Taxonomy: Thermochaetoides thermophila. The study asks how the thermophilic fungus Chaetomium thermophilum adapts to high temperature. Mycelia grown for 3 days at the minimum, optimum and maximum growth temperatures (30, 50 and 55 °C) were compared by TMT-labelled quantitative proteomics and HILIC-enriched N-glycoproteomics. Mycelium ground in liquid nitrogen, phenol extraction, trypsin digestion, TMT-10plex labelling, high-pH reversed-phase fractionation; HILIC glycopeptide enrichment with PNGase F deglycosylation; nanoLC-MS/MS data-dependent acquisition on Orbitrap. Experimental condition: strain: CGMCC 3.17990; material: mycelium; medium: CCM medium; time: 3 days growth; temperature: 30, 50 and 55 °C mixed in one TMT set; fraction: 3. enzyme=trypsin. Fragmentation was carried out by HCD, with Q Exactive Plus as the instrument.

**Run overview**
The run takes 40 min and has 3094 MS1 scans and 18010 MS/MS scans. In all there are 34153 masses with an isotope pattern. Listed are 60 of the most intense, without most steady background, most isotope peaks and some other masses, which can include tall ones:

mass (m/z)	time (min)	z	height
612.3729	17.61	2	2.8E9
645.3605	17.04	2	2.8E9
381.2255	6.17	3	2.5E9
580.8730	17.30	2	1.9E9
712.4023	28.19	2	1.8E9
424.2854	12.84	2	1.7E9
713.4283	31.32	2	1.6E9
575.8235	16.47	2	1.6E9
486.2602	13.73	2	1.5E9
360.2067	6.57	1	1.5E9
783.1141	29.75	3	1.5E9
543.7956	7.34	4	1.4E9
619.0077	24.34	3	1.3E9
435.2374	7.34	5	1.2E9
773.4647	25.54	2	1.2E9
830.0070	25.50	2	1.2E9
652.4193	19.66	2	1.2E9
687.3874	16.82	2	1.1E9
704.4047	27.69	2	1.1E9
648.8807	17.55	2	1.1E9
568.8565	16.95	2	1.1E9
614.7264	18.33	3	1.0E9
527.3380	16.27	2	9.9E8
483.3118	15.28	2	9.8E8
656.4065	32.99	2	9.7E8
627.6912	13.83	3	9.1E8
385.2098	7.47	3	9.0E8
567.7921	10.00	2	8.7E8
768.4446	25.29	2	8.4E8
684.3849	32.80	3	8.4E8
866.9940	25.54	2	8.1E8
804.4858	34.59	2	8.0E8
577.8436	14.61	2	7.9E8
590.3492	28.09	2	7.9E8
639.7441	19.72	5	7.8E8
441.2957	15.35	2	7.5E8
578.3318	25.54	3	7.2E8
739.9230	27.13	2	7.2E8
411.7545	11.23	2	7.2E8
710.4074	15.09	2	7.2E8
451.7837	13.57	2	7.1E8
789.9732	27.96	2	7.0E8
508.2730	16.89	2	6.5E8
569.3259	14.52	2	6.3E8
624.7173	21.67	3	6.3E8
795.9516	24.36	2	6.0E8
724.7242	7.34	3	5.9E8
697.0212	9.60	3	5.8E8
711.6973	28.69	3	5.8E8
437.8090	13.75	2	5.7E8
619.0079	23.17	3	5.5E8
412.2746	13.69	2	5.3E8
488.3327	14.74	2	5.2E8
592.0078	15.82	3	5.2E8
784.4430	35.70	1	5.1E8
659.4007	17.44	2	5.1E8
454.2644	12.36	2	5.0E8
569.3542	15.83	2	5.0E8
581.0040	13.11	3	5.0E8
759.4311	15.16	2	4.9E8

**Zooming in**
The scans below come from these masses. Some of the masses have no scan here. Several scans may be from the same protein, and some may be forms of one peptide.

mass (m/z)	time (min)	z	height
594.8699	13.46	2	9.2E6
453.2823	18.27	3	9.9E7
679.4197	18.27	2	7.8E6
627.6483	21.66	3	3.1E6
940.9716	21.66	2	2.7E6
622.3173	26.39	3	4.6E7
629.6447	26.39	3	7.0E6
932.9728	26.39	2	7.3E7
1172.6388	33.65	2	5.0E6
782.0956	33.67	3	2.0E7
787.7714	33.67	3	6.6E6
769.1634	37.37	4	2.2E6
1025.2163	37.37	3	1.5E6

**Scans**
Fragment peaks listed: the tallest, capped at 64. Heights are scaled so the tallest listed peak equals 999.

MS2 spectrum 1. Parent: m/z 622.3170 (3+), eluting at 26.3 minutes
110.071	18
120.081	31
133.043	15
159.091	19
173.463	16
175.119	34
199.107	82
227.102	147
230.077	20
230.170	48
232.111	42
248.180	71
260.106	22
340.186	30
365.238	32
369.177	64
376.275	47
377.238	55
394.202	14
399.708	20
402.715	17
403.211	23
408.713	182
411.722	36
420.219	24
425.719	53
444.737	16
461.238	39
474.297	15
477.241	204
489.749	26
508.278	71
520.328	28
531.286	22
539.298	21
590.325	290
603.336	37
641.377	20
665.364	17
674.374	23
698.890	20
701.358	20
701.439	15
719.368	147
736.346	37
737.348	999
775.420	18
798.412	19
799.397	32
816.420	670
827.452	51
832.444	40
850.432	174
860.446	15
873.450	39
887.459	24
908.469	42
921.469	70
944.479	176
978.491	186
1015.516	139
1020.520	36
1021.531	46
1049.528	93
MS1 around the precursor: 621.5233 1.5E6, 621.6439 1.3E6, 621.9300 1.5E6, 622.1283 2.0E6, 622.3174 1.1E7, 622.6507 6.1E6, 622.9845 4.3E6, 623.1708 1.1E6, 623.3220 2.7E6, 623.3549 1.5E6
Possible identities:
- (tmt)-FMNDIAGAPELGSTGR 0.99
Source protein: NADH-ubiquinone oxidoreductase 78 kDa subunit, mitochondrial (CTHT_0005960, G0RYA1, Chaetomium thermophilum)
Ion assignments: 120.081 (immonium F) | 175.119 (y1) | 199.107 (internal PE-CO) | 227.102 (internal PE) | 230.077 (internal ND) | 230.170 (cleaved tag) | 340.186 (internal PEL) | 377.238 (b1) | 399.708 (y8-H2O++) | 408.713 (y8++) | 420.219 (y4) | 477.241 (y5) | 508.278 (b2) | 590.325 (y6) | 701.358 (y7-H2O) | 719.368 (y7) | 736.346 (y15-NH3++) | 737.348 (b4) | 798.412 (y8-H2O) | 799.397 (y8-NH3) | 816.420 (y8) | 850.432 (b5) | 887.459 (y9) | 921.469 (b6) | 944.479 (y10) | 978.491 (b7) | 1015.516 (y11) | 1021.531 (a8) | 1049.528 (b8)

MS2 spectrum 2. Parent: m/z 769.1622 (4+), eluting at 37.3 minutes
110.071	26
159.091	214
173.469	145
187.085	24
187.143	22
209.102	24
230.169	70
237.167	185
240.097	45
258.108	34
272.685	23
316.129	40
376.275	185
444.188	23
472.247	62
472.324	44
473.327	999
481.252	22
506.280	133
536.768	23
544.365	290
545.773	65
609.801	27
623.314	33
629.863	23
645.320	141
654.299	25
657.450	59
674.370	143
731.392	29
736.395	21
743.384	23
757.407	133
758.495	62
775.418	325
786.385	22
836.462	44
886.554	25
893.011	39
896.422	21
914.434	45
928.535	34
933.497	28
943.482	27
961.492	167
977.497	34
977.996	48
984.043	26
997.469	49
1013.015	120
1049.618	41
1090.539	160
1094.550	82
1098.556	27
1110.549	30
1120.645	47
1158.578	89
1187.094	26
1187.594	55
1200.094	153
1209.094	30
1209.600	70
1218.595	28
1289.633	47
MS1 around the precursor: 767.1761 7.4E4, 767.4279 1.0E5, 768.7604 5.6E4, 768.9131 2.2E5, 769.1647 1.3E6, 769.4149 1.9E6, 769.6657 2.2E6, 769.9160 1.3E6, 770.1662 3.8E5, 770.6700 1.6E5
Possible identities:
- (tmt)-FEPATWEQALTEIAHAYQTLAPK(tmt) 0.99
Source protein: NADH-ubiquinone oxidoreductase 78 kDa subunit, mitochondrial (CTHT_0005960, G0RYA1, Chaetomium thermophilum)
Ion assignments: 110.071 (immonium H) | 159.091 (immonium W) | 209.102 (internal AH) | 230.169 (cleaved tag) | 237.167 (y2++) | 240.097 (internal EQ-H2O) | 258.108 (internal EQ) | 272.685 (y3++) | 316.129 (internal WE) | 376.275 (y1) | 444.188 (internal WEQ) | 473.327 (y2) | 506.280 (b2) | 544.365 (y3) | 657.450 (y4) | 674.370 (b4) | 757.407 (b5-H2O) | 758.495 (y5) | 775.418 (b5) | 836.462 (y13++) | 886.554 (y6) | 893.011 (y14++) | 933.497 (a6) | 943.482 (b6-H2O) | 961.492 (b6) | 977.497 (b15++) | 977.996 (b15++ iso1) | 984.043 (y16-NH3++) | 1013.015 (b16++) | 1049.618 (y7) | 1090.539 (b7) | 1094.550 (b17++) | 1120.645 (y8) | 1158.578 (b18++) | 1200.094 (b19-H2O++) | 1209.094 (b19++) | 1209.600 (b19++ iso1) | 1218.595 (b8) | 1289.633 (b9)

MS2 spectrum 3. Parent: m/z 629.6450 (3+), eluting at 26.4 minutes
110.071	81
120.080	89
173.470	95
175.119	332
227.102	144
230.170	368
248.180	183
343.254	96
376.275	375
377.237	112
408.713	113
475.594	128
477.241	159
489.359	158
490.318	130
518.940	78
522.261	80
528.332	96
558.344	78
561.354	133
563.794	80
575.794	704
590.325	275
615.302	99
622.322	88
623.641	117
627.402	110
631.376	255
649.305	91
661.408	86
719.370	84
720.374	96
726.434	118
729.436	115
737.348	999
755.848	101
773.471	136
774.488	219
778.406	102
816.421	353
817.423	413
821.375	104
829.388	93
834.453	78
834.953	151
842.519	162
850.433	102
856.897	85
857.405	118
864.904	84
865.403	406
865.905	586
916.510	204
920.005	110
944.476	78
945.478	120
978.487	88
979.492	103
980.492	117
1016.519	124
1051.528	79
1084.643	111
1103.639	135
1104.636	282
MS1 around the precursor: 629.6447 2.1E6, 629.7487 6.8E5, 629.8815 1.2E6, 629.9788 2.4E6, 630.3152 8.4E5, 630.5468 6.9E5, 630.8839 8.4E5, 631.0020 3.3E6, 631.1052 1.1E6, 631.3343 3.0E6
Possible identities: unassigned

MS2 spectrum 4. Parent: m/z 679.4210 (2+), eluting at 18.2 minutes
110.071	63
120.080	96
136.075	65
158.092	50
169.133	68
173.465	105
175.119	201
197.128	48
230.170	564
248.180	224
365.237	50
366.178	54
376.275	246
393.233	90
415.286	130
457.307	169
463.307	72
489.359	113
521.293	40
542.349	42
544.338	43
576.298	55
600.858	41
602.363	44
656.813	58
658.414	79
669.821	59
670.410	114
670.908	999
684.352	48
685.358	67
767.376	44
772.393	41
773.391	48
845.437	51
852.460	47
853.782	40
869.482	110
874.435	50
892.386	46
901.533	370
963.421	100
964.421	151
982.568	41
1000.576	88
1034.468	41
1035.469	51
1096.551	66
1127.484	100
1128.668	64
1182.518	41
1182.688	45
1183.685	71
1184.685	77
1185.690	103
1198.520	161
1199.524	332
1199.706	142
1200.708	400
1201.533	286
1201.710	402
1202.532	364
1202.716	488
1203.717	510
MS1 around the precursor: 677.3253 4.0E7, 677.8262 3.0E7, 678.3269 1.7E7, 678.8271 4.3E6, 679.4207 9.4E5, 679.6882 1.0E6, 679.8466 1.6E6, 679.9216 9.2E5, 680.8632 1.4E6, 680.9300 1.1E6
Possible identities:
- (tmt)-ARPWELK(tmt) 0.80
Source protein: NADH-ubiquinone oxidoreductase 78 kDa subunit, mitochondrial (CTHT_0005960, G0RYA1, Chaetomium thermophilum), if the peptide is right
Ion assignments: 230.170 (cleaved tag) | 376.275 (y1) | 457.307 (b2) | 489.359 (y2) | 670.410 (prec-H2O++) | 670.908 (prec-NH3++) | 852.460 (b5-NH3) | 869.482 (b5) | 901.533 (y5) | 982.568 (b6)

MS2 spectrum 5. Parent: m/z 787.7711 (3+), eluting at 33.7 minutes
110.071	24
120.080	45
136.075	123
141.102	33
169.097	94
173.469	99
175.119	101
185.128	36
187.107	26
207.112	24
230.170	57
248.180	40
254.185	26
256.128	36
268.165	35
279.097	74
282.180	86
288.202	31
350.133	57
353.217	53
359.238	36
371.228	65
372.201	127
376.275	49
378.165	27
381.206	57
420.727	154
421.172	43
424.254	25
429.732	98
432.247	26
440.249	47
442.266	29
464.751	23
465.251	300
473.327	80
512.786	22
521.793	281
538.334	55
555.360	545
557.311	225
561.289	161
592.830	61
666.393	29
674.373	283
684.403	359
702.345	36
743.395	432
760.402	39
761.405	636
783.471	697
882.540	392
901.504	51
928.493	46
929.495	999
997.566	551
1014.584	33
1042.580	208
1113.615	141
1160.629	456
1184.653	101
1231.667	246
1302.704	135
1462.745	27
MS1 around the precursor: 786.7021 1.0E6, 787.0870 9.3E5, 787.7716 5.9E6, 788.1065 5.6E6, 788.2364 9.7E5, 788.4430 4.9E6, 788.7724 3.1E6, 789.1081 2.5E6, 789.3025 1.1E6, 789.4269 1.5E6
Possible identities:
- (tmt)-MAEISP(ox)ALAAYDVVEPVALR selected as M+1 0.90
Source protein: NADH-ubiquinone oxidoreductase 78 kDa subunit, mitochondrial (CTHT_0005960, G0RYA1, Chaetomium thermophilum)
Ion assignments: 136.075 (immonium Y) | 175.119 (y1) | 185.128 (internal AL) | 230.170 (cleaved tag) | 268.165 (internal PVA) | 279.097 (internal YD) | 288.202 (y2) | 350.133 (internal AYD) | 359.238 (y3) | 378.165 (internal YDV) | 421.172 (internal AAYD) | 432.247 (b2) | 440.249 (internal P(ox)ALAA) | 538.334 (y5-NH3) | 555.360 (y5) | 561.289 (b3) | 666.393 (y6-H2O) | 674.373 (b4) | 684.403 (y6) | 743.395 (b5-H2O) | 761.405 (b5) | 783.471 (y7) | 882.540 (y8) | 997.566 (y9) | 1160.629 (y10) | 1231.667 (y11) | 1302.704 (y12)

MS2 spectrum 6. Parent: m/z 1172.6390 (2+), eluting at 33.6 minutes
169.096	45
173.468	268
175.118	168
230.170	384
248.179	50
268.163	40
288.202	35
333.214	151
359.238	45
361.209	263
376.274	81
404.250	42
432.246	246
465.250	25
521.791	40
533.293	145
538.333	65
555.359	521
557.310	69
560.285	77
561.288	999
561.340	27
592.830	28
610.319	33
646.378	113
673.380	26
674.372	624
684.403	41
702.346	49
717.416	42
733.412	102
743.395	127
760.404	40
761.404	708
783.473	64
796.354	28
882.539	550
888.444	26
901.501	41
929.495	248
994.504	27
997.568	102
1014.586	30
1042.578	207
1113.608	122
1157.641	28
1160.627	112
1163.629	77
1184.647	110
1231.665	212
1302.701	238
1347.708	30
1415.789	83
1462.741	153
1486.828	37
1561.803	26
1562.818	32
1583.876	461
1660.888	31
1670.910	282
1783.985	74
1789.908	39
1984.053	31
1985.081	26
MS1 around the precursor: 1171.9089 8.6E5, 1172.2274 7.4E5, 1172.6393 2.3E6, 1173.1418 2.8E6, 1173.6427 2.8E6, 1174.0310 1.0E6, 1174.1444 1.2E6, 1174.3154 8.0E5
Possible identities:
- (tmt)-MAEISPALAAYDVVEPVALR 0.99
Source protein: NADH-ubiquinone oxidoreductase 78 kDa subunit, mitochondrial (CTHT_0005960, G0RYA1, Chaetomium thermophilum)
Ion assignments: 169.096 (internal PA) | 175.118 (y1) | 230.170 (cleaved tag) | 268.163 (internal PVA) | 288.202 (y2) | 333.214 (a1) | 359.238 (y3) | 361.209 (b1) | 404.250 (a2) | 432.246 (b2) | 533.293 (a3) | 538.333 (y5-NH3) | 555.359 (y5) | 561.288 (b3) | 646.378 (a4) | 674.372 (b4) | 684.403 (y6) | 733.412 (a5) | 743.395 (b5-H2O) | 761.404 (b5) | 783.473 (y7) | 882.539 (y8) | 901.501 (a7) | 929.495 (b7) | 997.568 (y9) | 1014.586 (a8) | 1042.578 (b8) | 1113.608 (b9) | 1160.627 (y10) | 1163.629 (prec-H2O++) | 1184.647 (b10) | 1231.665 (y11) | 1302.701 (y12) | 1347.708 (b11) | 1415.789 (y13) | 1462.741 (b12) | 1486.828 (y14) | 1561.803 (b13) | 1562.818 (b13 iso1) | 1583.876 (y15) | 1660.888 (b14) | 1670.910 (y16) | 1783.985 (y17) | 1789.908 (b15) | 1984.053 (y19)

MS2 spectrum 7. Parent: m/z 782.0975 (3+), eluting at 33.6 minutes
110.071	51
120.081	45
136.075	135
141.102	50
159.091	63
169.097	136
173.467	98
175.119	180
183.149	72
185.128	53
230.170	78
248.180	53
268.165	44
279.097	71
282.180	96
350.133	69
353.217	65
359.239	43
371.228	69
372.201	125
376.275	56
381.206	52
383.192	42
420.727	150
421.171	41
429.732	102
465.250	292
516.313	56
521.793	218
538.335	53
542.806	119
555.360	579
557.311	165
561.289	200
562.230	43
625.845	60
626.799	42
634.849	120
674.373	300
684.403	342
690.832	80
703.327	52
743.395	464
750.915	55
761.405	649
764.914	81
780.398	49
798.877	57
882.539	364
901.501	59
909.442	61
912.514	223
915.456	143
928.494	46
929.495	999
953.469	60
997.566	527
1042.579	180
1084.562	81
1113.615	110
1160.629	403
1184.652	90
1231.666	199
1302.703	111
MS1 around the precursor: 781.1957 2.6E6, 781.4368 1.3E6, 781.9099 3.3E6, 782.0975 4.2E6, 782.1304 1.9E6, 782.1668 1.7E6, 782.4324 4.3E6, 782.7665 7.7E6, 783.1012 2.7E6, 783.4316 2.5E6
Same neutral mass as scan 6, at another charge and at about the same time. Recurring here: that scan's y3, y5, y6, y8, y9, y10, y11 and y12.
Possible identities:
- (tmt)-MAEISPALAAYDVVEPVALR 0.99
Source protein: NADH-ubiquinone oxidoreductase 78 kDa subunit, mitochondrial (CTHT_0005960, G0RYA1, Chaetomium thermophilum)
Ion assignments: 136.075 (immonium Y) | 141.102 (internal PA-CO) | 169.097 (internal PA) | 175.119 (y1) | 185.128 (internal AL) | 230.170 (cleaved tag) | 268.165 (internal PVA) | 279.097 (internal YD) | 282.180 (internal PAL) | 350.133 (internal AYD) | 353.217 (internal PALA) | 359.239 (y3) | 421.171 (internal AAYD) | 538.335 (y5-NH3) | 555.360 (y5) | 561.289 (b3) | 674.373 (b4) | 684.403 (y6) | 743.395 (b5-H2O) | 761.405 (b5) | 882.539 (y8) | 901.501 (a7) | 929.495 (b7) | 997.566 (y9) | 1042.579 (b8) | 1113.615 (b9) | 1160.629 (y10) | 1184.652 (b10) | 1231.666 (y11) | 1302.703 (y12)

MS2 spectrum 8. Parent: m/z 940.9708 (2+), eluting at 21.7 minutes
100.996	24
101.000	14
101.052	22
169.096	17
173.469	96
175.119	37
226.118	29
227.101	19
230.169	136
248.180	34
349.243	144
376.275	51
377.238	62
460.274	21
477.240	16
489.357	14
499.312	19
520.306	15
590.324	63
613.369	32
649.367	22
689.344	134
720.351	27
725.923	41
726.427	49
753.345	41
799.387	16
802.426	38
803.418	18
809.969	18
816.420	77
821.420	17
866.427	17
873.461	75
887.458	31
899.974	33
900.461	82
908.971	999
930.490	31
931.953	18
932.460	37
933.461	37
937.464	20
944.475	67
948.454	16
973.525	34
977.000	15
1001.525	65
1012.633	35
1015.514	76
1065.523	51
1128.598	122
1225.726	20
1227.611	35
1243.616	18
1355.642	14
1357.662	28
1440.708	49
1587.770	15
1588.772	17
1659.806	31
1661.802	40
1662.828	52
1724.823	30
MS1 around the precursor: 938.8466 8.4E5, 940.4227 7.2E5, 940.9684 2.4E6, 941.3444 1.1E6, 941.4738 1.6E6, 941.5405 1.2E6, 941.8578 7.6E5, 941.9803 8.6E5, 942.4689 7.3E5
Against scan 1, the neutral mass is about 16.00 Da heavier. Shared peaks include that scan's b1, y1, y5, y6, y8, y9, y10 and y11. Moved by the same mass: that scan's b4 to 753.345, b5 to 866.427, b6 to 937.464, b8 to 1065.523.
Possible identities:
- (tmt)-FM(ox)NDIAGAPELGSTGR 0.99
Source protein: NADH-ubiquinone oxidoreductase 78 kDa subunit, mitochondrial (CTHT_0005960, G0RYA1, Chaetomium thermophilum)
Ion assignments: 175.119 (y1) | 226.118 (internal GAP) | 230.169 (cleaved tag) | 349.243 (a1) | 377.238 (b1) | 460.274 (b2-CH4SO) | 477.240 (y5) | 590.324 (y6) | 689.344 (b4-CH4SO) | 753.345 (b4) | 799.387 (y8-NH3) | 802.426 (b5-CH4SO) | 816.420 (y8) | 866.427 (b5) | 873.461 (b6-CH4SO) | 887.458 (y9) | 908.971 (prec-CH4SO++) | 930.490 (b7-CH4SO) | 932.460 (prec-NH3++) | 937.464 (b6) | 944.475 (y10) | 1001.525 (b8-CH4SO) | 1015.514 (y11) | 1065.523 (b8) | 1128.598 (y12) | 1227.611 (b10-CH4SO) | 1243.616 (y13) | 1357.662 (y14) | 1440.708 (y15-CH4SO)

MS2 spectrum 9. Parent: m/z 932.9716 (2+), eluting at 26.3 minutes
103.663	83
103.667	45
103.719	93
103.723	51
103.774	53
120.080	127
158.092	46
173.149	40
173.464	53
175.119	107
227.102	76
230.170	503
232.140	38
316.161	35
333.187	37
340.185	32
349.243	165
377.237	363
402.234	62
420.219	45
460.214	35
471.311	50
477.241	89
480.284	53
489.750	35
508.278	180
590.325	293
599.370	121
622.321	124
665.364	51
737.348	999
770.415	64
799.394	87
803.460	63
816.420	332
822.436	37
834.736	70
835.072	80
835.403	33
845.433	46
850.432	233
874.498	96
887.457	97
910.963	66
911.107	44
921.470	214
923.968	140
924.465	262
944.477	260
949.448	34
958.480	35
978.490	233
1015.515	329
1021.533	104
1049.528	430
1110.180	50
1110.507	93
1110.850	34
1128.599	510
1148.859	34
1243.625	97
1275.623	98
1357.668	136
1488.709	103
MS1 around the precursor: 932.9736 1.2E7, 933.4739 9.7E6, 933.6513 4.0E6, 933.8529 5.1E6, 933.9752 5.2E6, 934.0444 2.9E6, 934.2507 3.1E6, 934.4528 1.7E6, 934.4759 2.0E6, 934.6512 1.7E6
The same neutral mass as scan 1, in a different charge state and at about the same time. The peaks in common include scan 1's y1, y4, y5, y6, y8, y9, y10 and y11.
Possible identities:
- (tmt)-FMNDIAGAPELGSTGR 0.99
Source protein: NADH-ubiquinone oxidoreductase 78 kDa subunit, mitochondrial (CTHT_0005960, G0RYA1, Chaetomium thermophilum)
Ion assignments: 120.080 (immonium F) | 158.092 (y1-NH3) | 175.119 (y1) | 227.102 (internal PE) | 230.170 (cleaved tag) | 232.140 (y2) | 316.161 (y3-NH3) | 333.187 (y3) | 340.185 (internal PEL) | 349.243 (a1) | 377.237 (b1) | 420.219 (y4) | 460.214 (y5-NH3) | 477.241 (y5) | 480.284 (a2) | 508.278 (b2) | 590.325 (y6) | 622.321 (b3) | 737.348 (b4) | 799.394 (y8-NH3) | 816.420 (y8) | 822.436 (a5) | 850.432 (b5) | 887.457 (y9) | 921.470 (b6) | 923.968 (prec-H2O++) | 924.465 (prec-NH3++) | 944.477 (y10) | 978.490 (b7) | 1015.515 (y11) | 1021.533 (a8) | 1049.528 (b8) | 1128.599 (y12) | 1243.625 (y13) | 1275.623 (b10) | 1357.668 (y14) | 1488.709 (y15)

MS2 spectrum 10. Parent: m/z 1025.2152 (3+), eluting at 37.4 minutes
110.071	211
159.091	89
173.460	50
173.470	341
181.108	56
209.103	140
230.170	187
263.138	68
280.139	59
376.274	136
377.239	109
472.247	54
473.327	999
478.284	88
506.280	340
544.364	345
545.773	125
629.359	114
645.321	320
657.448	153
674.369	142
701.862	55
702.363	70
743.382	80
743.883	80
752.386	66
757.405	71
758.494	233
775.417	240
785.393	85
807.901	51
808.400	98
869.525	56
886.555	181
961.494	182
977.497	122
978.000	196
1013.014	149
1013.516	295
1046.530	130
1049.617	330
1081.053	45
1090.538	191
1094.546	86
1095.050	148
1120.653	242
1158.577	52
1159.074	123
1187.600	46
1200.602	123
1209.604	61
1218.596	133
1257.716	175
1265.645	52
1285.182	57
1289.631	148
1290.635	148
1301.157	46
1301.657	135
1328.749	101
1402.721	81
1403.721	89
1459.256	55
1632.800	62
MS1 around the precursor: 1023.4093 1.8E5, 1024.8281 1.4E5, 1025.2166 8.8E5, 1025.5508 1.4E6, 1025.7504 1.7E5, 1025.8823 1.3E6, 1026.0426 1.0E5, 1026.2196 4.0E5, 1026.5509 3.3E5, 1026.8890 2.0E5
The same neutral mass as scan 2, in a different charge state and at about the same time. Recurring here: that scan's y1, y2, y3, y4, y5, y6, y7 and y8.
Possible identities:
- (tmt)-FEPATWEQALTEIAHAYQTLAPK(tmt) 0.99
Source protein: NADH-ubiquinone oxidoreductase 78 kDa subunit, mitochondrial (CTHT_0005960, G0RYA1, Chaetomium thermophilum)
Ion assignments: 110.071 (immonium H) | 159.091 (immonium W) | 181.108 (internal AH-CO) | 209.103 (internal AH) | 230.170 (cleaved tag) | 280.139 (internal AHA) | 376.274 (y1) | 377.239 (b1) | 473.327 (y2) | 478.284 (a2) | 506.280 (b2) | 544.364 (y3) | 629.359 (y9++) | 657.448 (y4) | 674.369 (b4) | 757.405 (b5-H2O) | 758.494 (y5) | 775.417 (b5) | 869.525 (y6-NH3) | 886.555 (y6) | 961.494 (b6) | 977.497 (b15++) | 978.000 (b15++ iso1) | 1013.014 (b16++) | 1013.516 (b16++ iso1) | 1049.617 (y7) | 1090.538 (b7) | 1094.546 (b17++) | 1095.050 (b17++ iso1) | 1120.653 (y8) | 1158.577 (b18++) | 1159.074 (b18++ iso1) | 1218.596 (b8) | 1257.716 (y9) | 1265.645 (b20++) | 1289.631 (b9) | 1290.635 (b9 iso1) | 1301.157 (b21++) | 1301.657 (b21++ iso1) | 1328.749 (y10) | 1402.721 (b10) | 1403.721 (b10 iso1) | 1632.800 (b12)

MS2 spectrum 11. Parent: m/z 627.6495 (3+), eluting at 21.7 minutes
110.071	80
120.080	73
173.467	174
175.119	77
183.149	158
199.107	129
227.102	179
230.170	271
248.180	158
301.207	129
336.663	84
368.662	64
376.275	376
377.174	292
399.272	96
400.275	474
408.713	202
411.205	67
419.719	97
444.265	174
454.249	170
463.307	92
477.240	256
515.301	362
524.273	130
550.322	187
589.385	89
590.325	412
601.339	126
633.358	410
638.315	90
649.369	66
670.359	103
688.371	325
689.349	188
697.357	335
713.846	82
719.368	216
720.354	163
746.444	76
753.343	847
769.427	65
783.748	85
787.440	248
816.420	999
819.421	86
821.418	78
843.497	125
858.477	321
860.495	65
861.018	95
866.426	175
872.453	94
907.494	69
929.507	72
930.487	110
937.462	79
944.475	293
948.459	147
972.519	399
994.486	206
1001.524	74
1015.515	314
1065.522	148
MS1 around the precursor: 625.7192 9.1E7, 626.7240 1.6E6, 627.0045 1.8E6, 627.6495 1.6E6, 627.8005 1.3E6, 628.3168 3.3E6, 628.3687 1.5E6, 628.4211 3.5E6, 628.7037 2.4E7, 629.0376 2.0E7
Same neutral mass as scan 8, at another charge and at about the same time. Shared peaks include scan 8's b6, b8, y1, y5, y6, y8, y10 and y11.
Possible identities:
- (tmt)-FM(ox)NDIAGAPELGSTGR 0.99
Source protein: NADH-ubiquinone oxidoreductase 78 kDa subunit, mitochondrial (CTHT_0005960, G0RYA1, Chaetomium thermophilum)
Ion assignments: 120.080 (immonium F) | 175.119 (y1) | 230.170 (cleaved tag) | 408.713 (y8++) | 477.240 (y5) | 524.273 (b2) | 590.325 (y6) | 638.315 (b3) | 689.349 (b4-CH4SO) | 719.368 (y7) | 753.343 (b4) | 816.420 (y8) | 866.426 (b5) | 930.487 (b7-CH4SO) | 937.462 (b6) | 944.475 (y10) | 994.486 (b7) | 1001.524 (b8-CH4SO) | 1015.515 (y11) | 1065.522 (b8)

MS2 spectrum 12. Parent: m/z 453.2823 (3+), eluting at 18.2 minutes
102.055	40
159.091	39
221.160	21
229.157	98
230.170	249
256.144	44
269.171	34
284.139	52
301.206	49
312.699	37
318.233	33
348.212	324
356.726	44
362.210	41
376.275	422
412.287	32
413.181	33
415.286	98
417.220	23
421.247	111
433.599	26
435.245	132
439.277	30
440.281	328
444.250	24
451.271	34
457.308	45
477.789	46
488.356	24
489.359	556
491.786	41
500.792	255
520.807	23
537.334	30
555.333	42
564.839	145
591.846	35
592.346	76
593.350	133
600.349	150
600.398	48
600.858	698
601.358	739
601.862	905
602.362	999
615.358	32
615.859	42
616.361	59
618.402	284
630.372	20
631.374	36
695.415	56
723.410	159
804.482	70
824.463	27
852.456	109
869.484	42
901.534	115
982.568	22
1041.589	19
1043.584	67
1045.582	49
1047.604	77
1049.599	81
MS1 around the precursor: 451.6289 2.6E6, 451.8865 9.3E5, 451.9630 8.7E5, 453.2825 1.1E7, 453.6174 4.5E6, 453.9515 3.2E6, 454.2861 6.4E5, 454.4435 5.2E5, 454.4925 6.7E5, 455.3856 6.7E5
Possible identities:
- (tmt)-ARPWELK(tmt) 0.99
Source protein: NADH-ubiquinone oxidoreductase 78 kDa subunit, mitochondrial (CTHT_0005960, G0RYA1, Chaetomium thermophilum)
Ion assignments: 102.055 (immonium E) | 159.091 (immonium W) | 229.157 (b2++) | 230.170 (cleaved tag) | 269.171 (b3-NH3++) | 301.206 (b1) | 362.210 (b4-NH3++) | 376.275 (y1) | 413.181 (internal PWE) | 435.245 (b5++) | 440.281 (b2-NH3) | 451.271 (y5++) | 457.308 (b2) | 489.359 (y2) | 491.786 (b6++) | 520.807 (y6-NH3++) | 537.334 (b3-NH3) | 618.402 (y3) | 723.410 (b4-NH3) | 804.482 (y4) | 852.456 (b5-NH3) | 869.484 (b5) | 901.534 (y5) | 982.568 (b6)

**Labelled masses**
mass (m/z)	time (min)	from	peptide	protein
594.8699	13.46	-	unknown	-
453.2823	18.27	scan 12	(tmt)-ARPWELK(tmt)	NADH-ubiquinone oxidoreductase 78 kDa subunit, mitochondrial (G0RYA1)
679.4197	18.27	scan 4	(tmt)-ARPWELK(tmt) (uncertain)	NADH-ubiquinone oxidoreductase 78 kDa subunit, mitochondrial (G0RYA1), if the peptide is right
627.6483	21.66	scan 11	(tmt)-FM(ox)NDIAGAPELGSTGR	NADH-ubiquinone oxidoreductase 78 kDa subunit, mitochondrial (G0RYA1)
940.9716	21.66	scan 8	(tmt)-FM(ox)NDIAGAPELGSTGR	NADH-ubiquinone oxidoreductase 78 kDa subunit, mitochondrial (G0RYA1)
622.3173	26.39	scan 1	(tmt)-FMNDIAGAPELGSTGR	NADH-ubiquinone oxidoreductase 78 kDa subunit, mitochondrial (G0RYA1)
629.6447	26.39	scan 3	unknown	-
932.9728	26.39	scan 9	(tmt)-FMNDIAGAPELGSTGR	NADH-ubiquinone oxidoreductase 78 kDa subunit, mitochondrial (G0RYA1)
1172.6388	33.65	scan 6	(tmt)-MAEISPALAAYDVVEPVALR	NADH-ubiquinone oxidoreductase 78 kDa subunit, mitochondrial (G0RYA1)
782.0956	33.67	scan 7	(tmt)-MAEISPALAAYDVVEPVALR	NADH-ubiquinone oxidoreductase 78 kDa subunit, mitochondrial (G0RYA1)
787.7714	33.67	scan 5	(tmt)-MAEISP(ox)ALAAYDVVEPVALR selected as M+1	NADH-ubiquinone oxidoreductase 78 kDa subunit, mitochondrial (G0RYA1)
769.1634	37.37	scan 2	(tmt)-FEPATWEQALTEIAHAYQTLAPK(tmt)	NADH-ubiquinone oxidoreductase 78 kDa subunit, mitochondrial (G0RYA1)
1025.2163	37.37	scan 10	(tmt)-FEPATWEQALTEIAHAYQTLAPK(tmt)	NADH-ubiquinone oxidoreductase 78 kDa subunit, mitochondrial (G0RYA1)

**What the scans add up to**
- Scans 1, 2, 5, 6, 7, 8, 9, 10, 11 and 12: 4 peptides of NADH-ubiquinone oxidoreductase 78 kDa subunit, mitochondrial (CTHT_0005960, G0RYA1, Chaetomium thermophilum). These scans cover residues 197-212, 252-258, 325-347 and 656-675 of its 750 residues. Scan 4 may belong here too.